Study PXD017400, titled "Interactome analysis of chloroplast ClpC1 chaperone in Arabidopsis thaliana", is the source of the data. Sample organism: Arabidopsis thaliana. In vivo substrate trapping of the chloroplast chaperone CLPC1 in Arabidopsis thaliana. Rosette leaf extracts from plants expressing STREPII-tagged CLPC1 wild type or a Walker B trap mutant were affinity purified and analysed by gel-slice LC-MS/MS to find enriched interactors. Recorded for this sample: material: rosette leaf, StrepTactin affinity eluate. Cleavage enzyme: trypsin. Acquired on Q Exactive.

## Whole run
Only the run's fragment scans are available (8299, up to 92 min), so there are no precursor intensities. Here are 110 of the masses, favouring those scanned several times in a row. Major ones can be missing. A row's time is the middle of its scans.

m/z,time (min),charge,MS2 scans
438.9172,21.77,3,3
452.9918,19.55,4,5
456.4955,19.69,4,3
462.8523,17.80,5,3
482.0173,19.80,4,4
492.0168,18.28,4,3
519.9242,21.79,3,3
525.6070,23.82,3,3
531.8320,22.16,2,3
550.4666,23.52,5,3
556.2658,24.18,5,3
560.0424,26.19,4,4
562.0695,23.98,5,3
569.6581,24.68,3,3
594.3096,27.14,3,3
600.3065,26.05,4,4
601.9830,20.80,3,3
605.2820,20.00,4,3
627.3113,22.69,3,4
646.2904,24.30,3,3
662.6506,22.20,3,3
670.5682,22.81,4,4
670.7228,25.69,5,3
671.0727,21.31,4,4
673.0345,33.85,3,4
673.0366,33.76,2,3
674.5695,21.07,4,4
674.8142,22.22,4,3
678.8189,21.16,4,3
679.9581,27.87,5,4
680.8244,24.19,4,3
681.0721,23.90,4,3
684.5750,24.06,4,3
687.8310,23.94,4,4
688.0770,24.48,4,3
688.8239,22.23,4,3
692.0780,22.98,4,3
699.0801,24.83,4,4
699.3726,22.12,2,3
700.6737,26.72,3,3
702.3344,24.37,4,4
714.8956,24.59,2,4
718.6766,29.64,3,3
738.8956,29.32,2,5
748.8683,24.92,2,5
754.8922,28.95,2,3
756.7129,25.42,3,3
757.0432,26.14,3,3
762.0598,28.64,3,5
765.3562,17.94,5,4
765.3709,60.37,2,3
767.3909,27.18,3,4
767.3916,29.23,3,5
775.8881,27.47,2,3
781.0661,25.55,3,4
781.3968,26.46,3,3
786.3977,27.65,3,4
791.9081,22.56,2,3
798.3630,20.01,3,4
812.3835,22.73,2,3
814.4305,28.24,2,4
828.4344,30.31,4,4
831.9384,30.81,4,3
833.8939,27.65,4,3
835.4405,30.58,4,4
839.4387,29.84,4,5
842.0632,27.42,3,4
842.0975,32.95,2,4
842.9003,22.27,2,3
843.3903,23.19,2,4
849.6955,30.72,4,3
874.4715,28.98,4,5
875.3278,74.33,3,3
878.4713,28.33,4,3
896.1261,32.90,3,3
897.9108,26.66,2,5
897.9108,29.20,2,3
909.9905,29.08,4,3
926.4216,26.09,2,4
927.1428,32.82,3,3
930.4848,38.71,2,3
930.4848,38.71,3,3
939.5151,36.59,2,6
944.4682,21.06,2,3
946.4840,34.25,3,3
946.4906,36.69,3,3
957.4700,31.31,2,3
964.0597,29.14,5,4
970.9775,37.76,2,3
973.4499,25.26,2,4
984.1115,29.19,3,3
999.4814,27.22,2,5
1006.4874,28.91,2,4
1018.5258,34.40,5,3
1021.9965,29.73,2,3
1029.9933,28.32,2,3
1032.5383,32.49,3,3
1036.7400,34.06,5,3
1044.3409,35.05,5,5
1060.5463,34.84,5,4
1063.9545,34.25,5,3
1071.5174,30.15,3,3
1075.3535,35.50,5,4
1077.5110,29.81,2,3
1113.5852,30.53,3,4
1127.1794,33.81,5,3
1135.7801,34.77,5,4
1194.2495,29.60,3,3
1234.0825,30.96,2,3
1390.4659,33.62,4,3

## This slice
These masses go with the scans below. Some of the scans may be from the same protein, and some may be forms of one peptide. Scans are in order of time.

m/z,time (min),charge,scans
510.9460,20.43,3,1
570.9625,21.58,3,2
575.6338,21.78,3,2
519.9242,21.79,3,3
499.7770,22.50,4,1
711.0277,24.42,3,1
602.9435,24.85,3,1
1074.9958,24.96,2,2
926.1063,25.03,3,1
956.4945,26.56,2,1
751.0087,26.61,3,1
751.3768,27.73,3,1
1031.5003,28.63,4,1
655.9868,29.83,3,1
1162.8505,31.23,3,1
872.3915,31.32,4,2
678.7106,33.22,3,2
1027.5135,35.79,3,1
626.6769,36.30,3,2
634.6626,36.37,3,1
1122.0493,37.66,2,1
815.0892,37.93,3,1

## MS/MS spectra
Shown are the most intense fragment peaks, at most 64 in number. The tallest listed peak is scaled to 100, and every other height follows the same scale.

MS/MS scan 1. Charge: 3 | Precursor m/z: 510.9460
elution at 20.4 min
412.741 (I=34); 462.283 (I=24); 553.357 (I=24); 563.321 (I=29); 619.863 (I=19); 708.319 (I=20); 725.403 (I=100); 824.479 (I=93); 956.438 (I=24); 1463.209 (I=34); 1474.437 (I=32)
Assignments: y4 553.357, y6 725.403, y7 824.479, y7^2 412.741, y10^2 563.321, y11^2 619.863
Candidate sequences:
#1 EYITTVVGDIHKR [99%]
From: Putative ribosomal large subunit pseudouridine synthase SVR1, chloroplastic (SVR1, Q8L960)

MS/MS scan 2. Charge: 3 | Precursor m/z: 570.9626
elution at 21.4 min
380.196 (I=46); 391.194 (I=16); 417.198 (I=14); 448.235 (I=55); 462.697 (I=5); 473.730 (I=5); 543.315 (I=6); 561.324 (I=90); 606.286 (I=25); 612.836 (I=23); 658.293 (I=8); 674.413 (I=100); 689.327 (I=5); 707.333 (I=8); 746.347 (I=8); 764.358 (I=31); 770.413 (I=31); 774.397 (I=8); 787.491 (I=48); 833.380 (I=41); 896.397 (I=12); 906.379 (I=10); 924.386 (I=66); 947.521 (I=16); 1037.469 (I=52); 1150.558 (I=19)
Assignments: y4 448.235, y5 561.324, y6 674.413, y7 787.491, y8 947.521, b3 380.196, b5 606.286, b6 707.333, b7 764.358, b8 924.386, b8^2 462.697, b9 1037.469, b10 1150.558, y5-18 543.315, b6-18 689.327, b7-18 746.347, b8-18 906.379, a8 896.397
Candidate sequences:
#1 IHEPETGC(+57.02)LLIATEK [98%]
From: hypothetical protein (At3g29240, A0A384KBC8)

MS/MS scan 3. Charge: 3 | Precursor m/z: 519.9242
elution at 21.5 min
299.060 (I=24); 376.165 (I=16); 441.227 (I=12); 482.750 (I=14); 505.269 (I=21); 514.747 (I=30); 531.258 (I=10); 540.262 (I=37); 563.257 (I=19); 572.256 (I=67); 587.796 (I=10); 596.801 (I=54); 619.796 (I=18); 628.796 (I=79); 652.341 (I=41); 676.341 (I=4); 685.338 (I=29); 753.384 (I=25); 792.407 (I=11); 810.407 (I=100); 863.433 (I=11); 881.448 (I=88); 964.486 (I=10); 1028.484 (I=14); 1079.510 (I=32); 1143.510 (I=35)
Assignments: y4 505.269, y5 652.341, y6 753.384, y7 810.407, y8 881.448, y8^2 441.227, y9 1028.484, y9^2 514.747, y10 1143.510, y10^2 572.256, y11^2 628.796, y12^2 685.338, y7-18 792.407, y8-18 863.433, y9-64 964.486, y10-64 1079.510, y10-64^2 540.262, y10-18^2 563.257, y11-64^2 596.801, y11-18^2 619.796, y12-18^2 676.341
Candidate sequences:
#1 STILDM(+15.99)AGTFSDKR [99%]
From: hypothetical protein (At3g29240, A0A384KBC8)

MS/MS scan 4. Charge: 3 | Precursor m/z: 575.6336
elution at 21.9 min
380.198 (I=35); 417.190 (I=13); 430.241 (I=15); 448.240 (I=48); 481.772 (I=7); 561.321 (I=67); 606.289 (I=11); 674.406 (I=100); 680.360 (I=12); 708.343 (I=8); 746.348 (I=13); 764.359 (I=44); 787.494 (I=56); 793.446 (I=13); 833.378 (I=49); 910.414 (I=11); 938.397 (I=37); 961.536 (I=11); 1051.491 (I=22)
Against scan 2, this peptide measures about 14.01 Da heavier. Recurring here: scan 2's b3, b5, b7, y4, y5, y6 and y7. Shifted by that mass: that scan's b8 to 938.397, b9 to 1051.491, y8 to 961.536.
Assignments: y4 448.240, y5 561.321, y6 674.406, y7 787.494, y8 961.536, b3 380.198, b5 606.289, b7 764.359, b8 938.397, b9 1051.491, b7-18 746.348, a8 910.414
Candidate sequences:
#1 IHEPETGC(+71.04)LLIATEK [90%]
From: hypothetical protein (At3g29240, A0A384KBC8)

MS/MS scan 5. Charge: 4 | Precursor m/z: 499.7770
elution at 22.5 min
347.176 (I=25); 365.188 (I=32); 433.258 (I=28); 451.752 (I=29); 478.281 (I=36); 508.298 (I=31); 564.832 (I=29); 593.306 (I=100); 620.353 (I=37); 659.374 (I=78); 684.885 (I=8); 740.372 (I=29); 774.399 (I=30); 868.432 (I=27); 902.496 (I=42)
Assignments: y6 659.374, y7 774.399, y8 902.496, y8^2 451.752, y9^2 508.298, y10^2 564.832, y16^3 620.353, b3 365.188, b4 478.281, b5 593.306, b6 740.372, b7 868.432
Candidate sequences:
#1 HLNLDFQLIKDPETGKK [99%]
From: Large ribosomal subunit protein uL6z/uL6y (RPL9B, P49209)

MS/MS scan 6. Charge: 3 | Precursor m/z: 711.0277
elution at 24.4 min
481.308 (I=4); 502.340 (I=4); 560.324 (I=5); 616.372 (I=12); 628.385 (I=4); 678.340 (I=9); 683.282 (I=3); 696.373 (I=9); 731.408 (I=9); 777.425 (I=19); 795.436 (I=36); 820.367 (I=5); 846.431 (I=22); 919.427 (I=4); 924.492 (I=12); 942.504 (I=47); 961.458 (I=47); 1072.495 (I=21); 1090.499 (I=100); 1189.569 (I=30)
Assignments: y5 616.372, y6 731.408, y7 846.431, y8 961.458, y9 1090.499, y10 1189.569, b8 696.373, b9 795.436, b10 942.504, y9-18 1072.495, b9-18 777.425, b10-18 924.492
Candidate sequences:
#1 EGGAKPVGVFVEDDDNTILR [90%]
From: N-(5'-phosphoribosyl)anthranilate isomerase 2, chloroplastic (PAI2, Q42527)

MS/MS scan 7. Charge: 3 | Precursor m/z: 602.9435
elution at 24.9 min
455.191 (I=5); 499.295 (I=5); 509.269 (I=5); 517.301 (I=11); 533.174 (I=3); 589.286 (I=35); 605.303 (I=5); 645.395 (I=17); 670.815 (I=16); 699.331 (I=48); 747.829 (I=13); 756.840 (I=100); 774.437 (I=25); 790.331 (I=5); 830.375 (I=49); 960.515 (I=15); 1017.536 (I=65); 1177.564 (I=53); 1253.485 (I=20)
Assignments: y4 517.301, y5 645.395, y6 774.437, y7 960.515, y8 1017.536, y8^2 509.269, y9 1177.564, y9^2 589.286, y10^2 670.815, y11^2 699.331, y12^2 756.840, y13^2 830.375, y4-18 499.295, y12-18^2 747.829
Candidate sequences:
#1 FFDGYC(+57.02)GWEKEQLK [99%]
From: hypothetical protein (At3g29240, A0A384KBC8)

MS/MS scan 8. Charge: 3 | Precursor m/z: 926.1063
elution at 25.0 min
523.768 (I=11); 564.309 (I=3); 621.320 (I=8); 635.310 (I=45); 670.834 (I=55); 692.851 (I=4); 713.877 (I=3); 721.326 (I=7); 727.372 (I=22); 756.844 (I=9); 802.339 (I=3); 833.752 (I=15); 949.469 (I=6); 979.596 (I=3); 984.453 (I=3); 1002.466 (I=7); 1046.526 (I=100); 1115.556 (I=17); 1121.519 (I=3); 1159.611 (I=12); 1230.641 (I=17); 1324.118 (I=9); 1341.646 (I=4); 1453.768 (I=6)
Assignments: y8 984.453, y9 1121.519, b12^2 635.310, b13^2 670.834, b14 1453.768, b14^2 727.372
Candidate sequences:
#1 VSDDAIQQANRAAIDSHLM(+15.99)QM(+15.99)SSQK [60%]
From: Two-component response regulator (AN1_LOCUS20003, A0A654FUR1), if the peptide is right

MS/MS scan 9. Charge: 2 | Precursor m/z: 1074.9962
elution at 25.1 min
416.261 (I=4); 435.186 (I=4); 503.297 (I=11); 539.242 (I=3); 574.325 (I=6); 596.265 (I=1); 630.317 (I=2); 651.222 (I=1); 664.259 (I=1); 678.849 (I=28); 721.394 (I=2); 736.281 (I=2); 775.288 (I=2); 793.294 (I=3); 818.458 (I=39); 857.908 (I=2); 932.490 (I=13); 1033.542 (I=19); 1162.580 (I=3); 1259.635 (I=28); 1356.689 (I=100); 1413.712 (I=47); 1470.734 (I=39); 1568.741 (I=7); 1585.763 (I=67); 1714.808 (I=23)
Assignments: y4 416.261, y5 503.297, y6 574.325, y7 721.394, y8 818.458, y9 932.490, y10 1033.542, y11 1162.580, y12 1259.635, y12^2 630.317, y13 1356.689, y13^2 678.849, y14 1413.712, y15 1470.734, y16 1585.763, y17 1714.808, y17^2 857.908, b4 435.186, b7 736.281, b8 793.294, y16-17 1568.741, b8-18 775.288, internal-PPETN 539.242
Candidate sequences:
#1 AAYEEN(+0.98)GGPPETNPFASGAIR [99%]
From: Protein LIGHT-DEPENDENT SHORT HYPOCOTYLS 10 (LSH10, Q9S7R3)

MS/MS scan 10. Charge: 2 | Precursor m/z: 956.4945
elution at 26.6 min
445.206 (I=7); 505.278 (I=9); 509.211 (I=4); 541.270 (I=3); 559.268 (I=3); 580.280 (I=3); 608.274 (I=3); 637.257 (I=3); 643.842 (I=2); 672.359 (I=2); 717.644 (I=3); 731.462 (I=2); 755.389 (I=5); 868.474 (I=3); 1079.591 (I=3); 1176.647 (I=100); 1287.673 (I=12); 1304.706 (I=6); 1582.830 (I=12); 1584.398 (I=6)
Assignments: y7 731.462, y11 1079.591, y12 1176.647, y13 1304.706, b4 445.206, b5 608.274, y13-17 1287.673, y13-18^2 643.842, a5 580.280, internal-PSSSSL 559.268
Candidate sequences:
#1 MVVDYQPSSSSLITIGSK [90%]
From: hypothetical protein (At3g29240, A0A384KBC8)

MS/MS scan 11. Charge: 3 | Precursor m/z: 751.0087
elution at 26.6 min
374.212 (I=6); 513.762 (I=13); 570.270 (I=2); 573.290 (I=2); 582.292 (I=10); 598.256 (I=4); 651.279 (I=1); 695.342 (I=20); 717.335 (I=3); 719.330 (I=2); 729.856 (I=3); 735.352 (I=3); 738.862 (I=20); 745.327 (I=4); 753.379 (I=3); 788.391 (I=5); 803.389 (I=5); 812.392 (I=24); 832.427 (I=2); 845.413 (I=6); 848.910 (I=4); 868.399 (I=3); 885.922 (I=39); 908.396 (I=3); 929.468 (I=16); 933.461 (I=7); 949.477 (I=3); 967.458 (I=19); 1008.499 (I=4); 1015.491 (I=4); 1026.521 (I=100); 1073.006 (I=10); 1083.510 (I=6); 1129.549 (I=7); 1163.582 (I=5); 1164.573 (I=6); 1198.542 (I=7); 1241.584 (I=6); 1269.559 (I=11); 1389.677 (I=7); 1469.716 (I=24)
Assignments: y3 374.212, y6 719.330, y7 832.427, y8 929.468, y9 1026.521, y9^2 513.762, y10 1163.582, y10^2 582.292, y12 1389.677, y12^2 695.342, y13^2 738.862, y14^2 812.392, y15^2 885.922, y16^2 967.458, y9-18 1008.499, y10-18^2 573.290, y13-18^2 729.856, y14-18^2 803.389, parent-17^3 745.327
Candidate sequences:
#1 ADMYFFSPEHPPLTEDAQR [99%]
From: ATP-dependent Clp protease ATP-binding subunit CLPT2, chloroplastic (CLPT2, Q8GW78)

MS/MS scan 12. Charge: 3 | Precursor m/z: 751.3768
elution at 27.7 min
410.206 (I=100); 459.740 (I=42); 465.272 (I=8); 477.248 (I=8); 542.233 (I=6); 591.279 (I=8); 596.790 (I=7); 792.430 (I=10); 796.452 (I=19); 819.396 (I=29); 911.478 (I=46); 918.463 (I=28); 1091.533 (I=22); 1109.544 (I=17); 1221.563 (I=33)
Assignments: b7 819.396, b7^2 410.206, b8 918.463, b8^2 459.740
Candidate sequences:
#1 LGREFSEVVKMQNQNDMVK [60%]
From: ubiquitinyl hydrolase 1 (AT9943_LOCUS2363, A0A7G2DXT3), if the peptide is right

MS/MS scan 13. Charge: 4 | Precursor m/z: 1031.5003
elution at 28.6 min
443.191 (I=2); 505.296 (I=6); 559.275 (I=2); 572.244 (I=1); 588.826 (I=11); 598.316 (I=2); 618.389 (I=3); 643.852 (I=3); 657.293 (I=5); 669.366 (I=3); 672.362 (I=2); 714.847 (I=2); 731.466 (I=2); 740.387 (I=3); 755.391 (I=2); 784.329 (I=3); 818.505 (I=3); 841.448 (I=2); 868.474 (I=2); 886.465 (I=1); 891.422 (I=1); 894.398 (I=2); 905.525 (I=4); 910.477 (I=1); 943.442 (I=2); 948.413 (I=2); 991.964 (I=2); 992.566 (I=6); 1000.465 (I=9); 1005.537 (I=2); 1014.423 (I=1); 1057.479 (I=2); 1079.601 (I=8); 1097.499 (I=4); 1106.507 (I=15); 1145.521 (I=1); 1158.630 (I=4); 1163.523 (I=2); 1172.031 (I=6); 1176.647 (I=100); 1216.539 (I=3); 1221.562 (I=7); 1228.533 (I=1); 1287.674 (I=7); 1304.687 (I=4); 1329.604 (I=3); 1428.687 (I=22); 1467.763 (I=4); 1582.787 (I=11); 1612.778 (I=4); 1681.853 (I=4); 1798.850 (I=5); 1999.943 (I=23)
Compared with scan 10, this peptide measures about 2211.00 Da heavier. The peaks in common include that scan's y7, y11, y12 and y13.
Assignments: y5 505.296, y6 618.389, y7 731.466, y8 818.505, y9 905.525, y10 992.566, y11 1079.601, y12 1176.647, y12^2 588.826, y13 1304.687, y14 1467.763, y15 1582.787, y16 1681.853, b6 598.316, b7 669.366, b8 740.387, b9 841.448, b14 1428.687, b14^2 714.847, b16 1612.778, b17 1798.850, b18^2 943.442, b19 1999.943, b19^2 1000.465, b21^2 1106.507, b22^2 1172.031, b23^2 1221.562, y12-18 1158.630, y13-17 1287.674, y13-18^2 643.852, b17-17^2 891.422, b19-17^2 991.964, b21-18^2 1097.499, b22-17^2 1163.523, internal-PDMV 443.191, internal-PSWSN 572.244, internal-PDMVVD 657.293
Candidate sequences:
#1 LVAGEQAATSEKDQPSWSNPDMVVDYQPSSSSLITIGSK [99%]
From: hypothetical protein (At3g29240, A0A384KBC8)

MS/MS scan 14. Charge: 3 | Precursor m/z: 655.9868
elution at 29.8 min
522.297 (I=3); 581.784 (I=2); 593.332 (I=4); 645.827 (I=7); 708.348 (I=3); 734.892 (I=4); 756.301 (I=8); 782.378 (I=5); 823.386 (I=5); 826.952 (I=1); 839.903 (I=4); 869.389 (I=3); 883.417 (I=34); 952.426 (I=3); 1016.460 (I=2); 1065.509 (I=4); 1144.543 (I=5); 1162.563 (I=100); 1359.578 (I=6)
Assignments: y4 522.297, y5 593.332, y6 708.348, y7 823.386, y8 952.426, y9 1065.509, y10 1162.563, y10^2 581.784, y11^2 645.827, y13^2 782.378, y14^2 839.903, y15^2 883.417, y10-18 1144.543
Candidate sequences:
#1 SLSDSWKPLEDDADLFK [99%]
From: hypothetical protein (At3g29240, A0A384KBC8)

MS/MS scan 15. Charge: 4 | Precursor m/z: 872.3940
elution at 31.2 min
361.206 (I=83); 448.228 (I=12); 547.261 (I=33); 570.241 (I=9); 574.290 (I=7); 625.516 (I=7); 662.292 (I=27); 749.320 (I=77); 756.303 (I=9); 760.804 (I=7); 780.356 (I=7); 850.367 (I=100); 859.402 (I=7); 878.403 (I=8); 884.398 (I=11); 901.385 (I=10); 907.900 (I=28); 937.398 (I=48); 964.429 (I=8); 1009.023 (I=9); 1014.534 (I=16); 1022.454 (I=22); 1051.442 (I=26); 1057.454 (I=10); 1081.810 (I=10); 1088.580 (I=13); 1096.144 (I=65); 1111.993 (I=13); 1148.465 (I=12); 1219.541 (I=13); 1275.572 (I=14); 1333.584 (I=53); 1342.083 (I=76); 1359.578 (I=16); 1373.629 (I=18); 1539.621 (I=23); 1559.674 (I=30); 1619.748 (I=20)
Assignments: y4 547.261, y5 662.292, y6 749.320, y7 850.367, y8 937.398, y9 1051.442, y13 1539.621, y15^2 907.900, y16^2 964.429, y18^2 1057.454, y23^2 1342.083, y28^3 1096.144, b9 1014.534, b12 1373.629, b14 1559.674, b14^2 780.356, b19^2 1111.993, b22^2 1275.572, y10-17 1148.465, y23-17^2 1333.584, b8-17 884.398, internal-PLEDD 570.241
Candidate sequences:
#1 SLSDSWKPLEDDADLFKDC(+57.02)VNNSTSDADWR [90%]
From: hypothetical protein (At3g29240, A0A384KBC8)

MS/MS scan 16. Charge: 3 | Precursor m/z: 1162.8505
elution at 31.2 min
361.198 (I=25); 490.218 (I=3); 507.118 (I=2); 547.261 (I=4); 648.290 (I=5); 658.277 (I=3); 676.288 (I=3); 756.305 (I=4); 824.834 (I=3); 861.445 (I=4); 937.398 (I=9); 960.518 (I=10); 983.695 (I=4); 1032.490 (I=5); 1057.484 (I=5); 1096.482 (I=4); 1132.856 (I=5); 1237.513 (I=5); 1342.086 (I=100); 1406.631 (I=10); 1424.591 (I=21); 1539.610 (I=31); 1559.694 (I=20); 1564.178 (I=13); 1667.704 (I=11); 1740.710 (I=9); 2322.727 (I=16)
The same neutral mass as scan 15, at another charge and at about the same time. Recurring here: that scan's b14, y4, y8, y13 and y23^2.
Assignments: y2 361.198, y4 547.261, y8 937.398, y12 1424.591, y13 1539.610, y14 1667.704, y18^2 1057.484, y23^2 1342.086, b5 490.218, b6 676.288, b14 1559.694, b6-18 658.277
Candidate sequences:
#1 SLSDSWKPLEDDADLFKDC(+57.02)VNNSTSDADWR [90%]
From: hypothetical protein (At3g29240, A0A384KBC8)

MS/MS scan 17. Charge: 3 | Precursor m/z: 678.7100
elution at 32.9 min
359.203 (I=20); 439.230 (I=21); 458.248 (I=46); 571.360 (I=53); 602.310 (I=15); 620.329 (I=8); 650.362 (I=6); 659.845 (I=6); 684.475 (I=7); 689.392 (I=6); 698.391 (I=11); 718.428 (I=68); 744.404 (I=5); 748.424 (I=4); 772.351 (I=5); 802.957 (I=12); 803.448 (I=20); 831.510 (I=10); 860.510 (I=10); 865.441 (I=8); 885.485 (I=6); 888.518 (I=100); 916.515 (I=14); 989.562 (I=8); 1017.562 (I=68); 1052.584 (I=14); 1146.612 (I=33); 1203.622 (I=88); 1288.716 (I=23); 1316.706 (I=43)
Assignments: y3 359.203, y5 571.360, y6 718.428, y7 831.510, b8 888.518, b9 1017.562, b10 1146.612, b11 1203.622, b11^2 602.310, b12 1316.706, y13-18^2 698.391, a9 989.562, a12 1288.716
Candidate sequences:
#1 RLFFGGPLEEGLFLVSPR [90%]
From: hypothetical protein (At3g29240, A0A384KBC8)

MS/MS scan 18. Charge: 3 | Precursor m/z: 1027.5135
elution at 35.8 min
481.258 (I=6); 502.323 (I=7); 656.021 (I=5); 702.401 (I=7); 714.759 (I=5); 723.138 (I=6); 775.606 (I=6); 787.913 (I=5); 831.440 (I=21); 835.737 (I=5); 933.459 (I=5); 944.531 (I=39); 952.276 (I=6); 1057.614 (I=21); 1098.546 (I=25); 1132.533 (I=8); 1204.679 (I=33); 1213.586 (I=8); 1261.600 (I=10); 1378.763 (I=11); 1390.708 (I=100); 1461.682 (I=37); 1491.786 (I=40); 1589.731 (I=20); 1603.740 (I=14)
Assignments: y4 502.323, y6 702.401, y7 831.440, y8 944.531, y9 1057.614, y10 1204.679, y13 1491.786, b4 481.258, b10 1098.546, b11 1261.600, b13 1461.682, b14 1589.731, b9-18 933.459
Candidate sequences:
#1 VMIHQPASSFYEAQTGEFILEAEELLK [90%]
From: Chloroplastic ATP-dependent Clp protease proteolytic subunit 1 (clpP1, P56772)

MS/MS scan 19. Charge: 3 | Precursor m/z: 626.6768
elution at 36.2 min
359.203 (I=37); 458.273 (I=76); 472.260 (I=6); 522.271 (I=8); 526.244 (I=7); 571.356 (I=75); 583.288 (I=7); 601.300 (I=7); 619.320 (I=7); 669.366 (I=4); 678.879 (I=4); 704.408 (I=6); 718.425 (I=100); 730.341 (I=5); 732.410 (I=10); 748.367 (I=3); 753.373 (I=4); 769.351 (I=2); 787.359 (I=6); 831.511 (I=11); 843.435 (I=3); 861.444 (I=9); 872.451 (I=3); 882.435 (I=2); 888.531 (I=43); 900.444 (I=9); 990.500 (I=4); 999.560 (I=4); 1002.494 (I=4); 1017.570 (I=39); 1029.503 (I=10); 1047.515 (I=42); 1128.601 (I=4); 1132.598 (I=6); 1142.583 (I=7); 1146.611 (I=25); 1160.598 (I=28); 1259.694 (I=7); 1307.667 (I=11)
Relative to scan 17, this peptide measures about 156.10 Da lighter. The peaks in common include scan 17's y3, y5, y6 and y7. Moved by the same mass: scan 17's b8 to 732.410 (b7 here), b9 to 861.444 (b8 here), b10 to 990.500 (b9 here), b11 to 1047.515 (b10 here), b12 to 1160.598 (b11 here).
Assignments: y3 359.203, y4 458.273, y5 571.356, y6 718.425, y7 831.511, y8 888.531, y9 1017.570, y10 1146.611, y11 1259.694, y12^2 678.879, b5 522.271, b6 619.320, b7 732.410, b8 861.444, b9 990.500, b10 1047.515, b11 1160.598, b12 1307.667, y9-18 999.560, y10-18 1128.601, b8-18 843.435, b10-18 1029.503, b11-18 1142.583, a7 704.408, a11 1132.598
Candidate sequences:
#1 LFFGGPLEEGLFLVSPR [99%]
From: hypothetical protein (At3g29240, A0A384KBC8)

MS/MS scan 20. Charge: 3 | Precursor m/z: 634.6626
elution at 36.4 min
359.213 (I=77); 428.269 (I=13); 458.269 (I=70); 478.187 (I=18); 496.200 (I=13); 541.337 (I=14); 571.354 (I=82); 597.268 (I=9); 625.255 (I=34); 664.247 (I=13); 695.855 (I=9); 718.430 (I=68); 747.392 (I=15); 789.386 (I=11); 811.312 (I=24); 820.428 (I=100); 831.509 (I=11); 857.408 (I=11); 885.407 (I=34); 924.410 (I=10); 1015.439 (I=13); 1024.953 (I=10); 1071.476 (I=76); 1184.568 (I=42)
Assignments: y4 458.269, y5 571.354, y6 718.430, y7 831.509, b8 885.407, b10 1071.476, b11 1184.568
Candidate sequences:
#1 LFFGGPLEEGLFLVSPR plus an aluminium ion in place of three protons (+23.958 Da), site not determined [40%]
From: hypothetical protein (At3g29240, A0A384KBC8), if the peptide is right

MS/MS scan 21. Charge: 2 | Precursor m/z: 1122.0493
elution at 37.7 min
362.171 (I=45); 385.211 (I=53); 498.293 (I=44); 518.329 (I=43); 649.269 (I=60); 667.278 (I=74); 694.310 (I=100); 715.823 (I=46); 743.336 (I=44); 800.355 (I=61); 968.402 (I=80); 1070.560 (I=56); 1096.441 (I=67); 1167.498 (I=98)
Assignments: b3 362.171, b6 667.278, b9 968.402, b11 1167.498, b6-18 649.269, internal-GIVD 385.211
Candidate sequences:
#1 DVFM(+15.99)SATEAQAYGIVDLVAVQ [90%]
From: Chloroplastic ATP-dependent Clp protease proteolytic subunit 1 (clpP1, P56772)

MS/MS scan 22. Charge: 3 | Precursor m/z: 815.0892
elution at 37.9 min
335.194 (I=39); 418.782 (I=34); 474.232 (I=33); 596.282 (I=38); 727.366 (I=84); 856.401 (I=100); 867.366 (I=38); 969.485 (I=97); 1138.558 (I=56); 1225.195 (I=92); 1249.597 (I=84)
Assignments: y3 335.194, y7 727.366, y8 856.401, y9 969.485
Candidate sequences:
#1 YPNTGTEALLMGILIEGTSFTSK [60%]
From: ATP-dependent Clp protease ATP-binding subunit CLPT2, chloroplastic (CLPT2, Q8GW78), if the peptide is right

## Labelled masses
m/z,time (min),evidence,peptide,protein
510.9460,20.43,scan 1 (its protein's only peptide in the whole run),EYITTVVGDIHKR,SVR1 (rests on one peptide)
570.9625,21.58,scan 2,IHEPETGC(+57.02)LLIATEK,hypothetical protein (A0A384KBC8)
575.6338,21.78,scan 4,IHEPETGC(+71.04)LLIATEK,hypothetical protein (A0A384KBC8)
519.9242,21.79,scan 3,STILDM(+15.99)AGTFSDKR,hypothetical protein (A0A384KBC8)
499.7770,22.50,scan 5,HLNLDFQLIKDPETGKK,RPL9B
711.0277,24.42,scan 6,EGGAKPVGVFVEDDDNTILR,PAI2
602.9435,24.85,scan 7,FFDGYC(+57.02)GWEKEQLK,hypothetical protein (A0A384KBC8)
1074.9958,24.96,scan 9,AAYEEN(+0.98)GGPPETNPFASGAIR,LSH10
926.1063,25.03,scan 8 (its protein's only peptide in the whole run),VSDDAIQQANRAAIDSHLM(+15.99)QM(+15.99)SSQK (uncertain),"Two-component response regulator (A0A654FUR1), if the peptide is right (rests on one peptide)"
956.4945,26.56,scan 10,MVVDYQPSSSSLITIGSK,hypothetical protein (A0A384KBC8)
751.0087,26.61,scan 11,ADMYFFSPEHPPLTEDAQR,CLPT2
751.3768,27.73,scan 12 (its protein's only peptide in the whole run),LGREFSEVVKMQNQNDMVK (uncertain),"ubiquitinyl hydrolase 1 (A0A7G2DXT3), if the peptide is right (rests on one peptide)"
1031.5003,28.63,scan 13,LVAGEQAATSEKDQPSWSNPDMVVDYQPSSSSLITIGSK,hypothetical protein (A0A384KBC8)
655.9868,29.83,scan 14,SLSDSWKPLEDDADLFK,hypothetical protein (A0A384KBC8)
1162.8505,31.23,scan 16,SLSDSWKPLEDDADLFKDC(+57.02)VNNSTSDADWR,hypothetical protein (A0A384KBC8)
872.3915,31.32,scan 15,SLSDSWKPLEDDADLFKDC(+57.02)VNNSTSDADWR,hypothetical protein (A0A384KBC8)
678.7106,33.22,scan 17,RLFFGGPLEEGLFLVSPR,hypothetical protein (A0A384KBC8)
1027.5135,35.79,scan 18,VMIHQPASSFYEAQTGEFILEAEELLK,clpP1
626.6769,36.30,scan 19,LFFGGPLEEGLFLVSPR,hypothetical protein (A0A384KBC8)
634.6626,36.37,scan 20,LFFGGPLEEGLFLVSPR with an aluminium ion in place of three protons (+23.958 Da) (unlocalised) (only a guess),"hypothetical protein (A0A384KBC8), if the peptide is right"
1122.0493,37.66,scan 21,DVFM(+15.99)SATEAQAYGIVDLVAVQ,clpP1
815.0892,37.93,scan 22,YPNTGTEALLMGILIEGTSFTSK (uncertain),"CLPT2, if the peptide is right"

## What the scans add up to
- Scans 2, 3, 4, 7, 10, 13, 14, 15, 16, 17 and 19: 9 peptides of hypothetical protein (At3g29240, A0A384KBC8). These scans cover residues 50-79, 85-123, 128-142, 182-212 and 259-272 of its 317 residues. Scan 20 may belong here too.
- Scans 18 and 21: 2 peptides of Chloroplastic ATP-dependent Clp protease proteolytic subunit 1 (clpP1, P56772). These scans cover residues 123-149 and 176-196 of its 196 residues.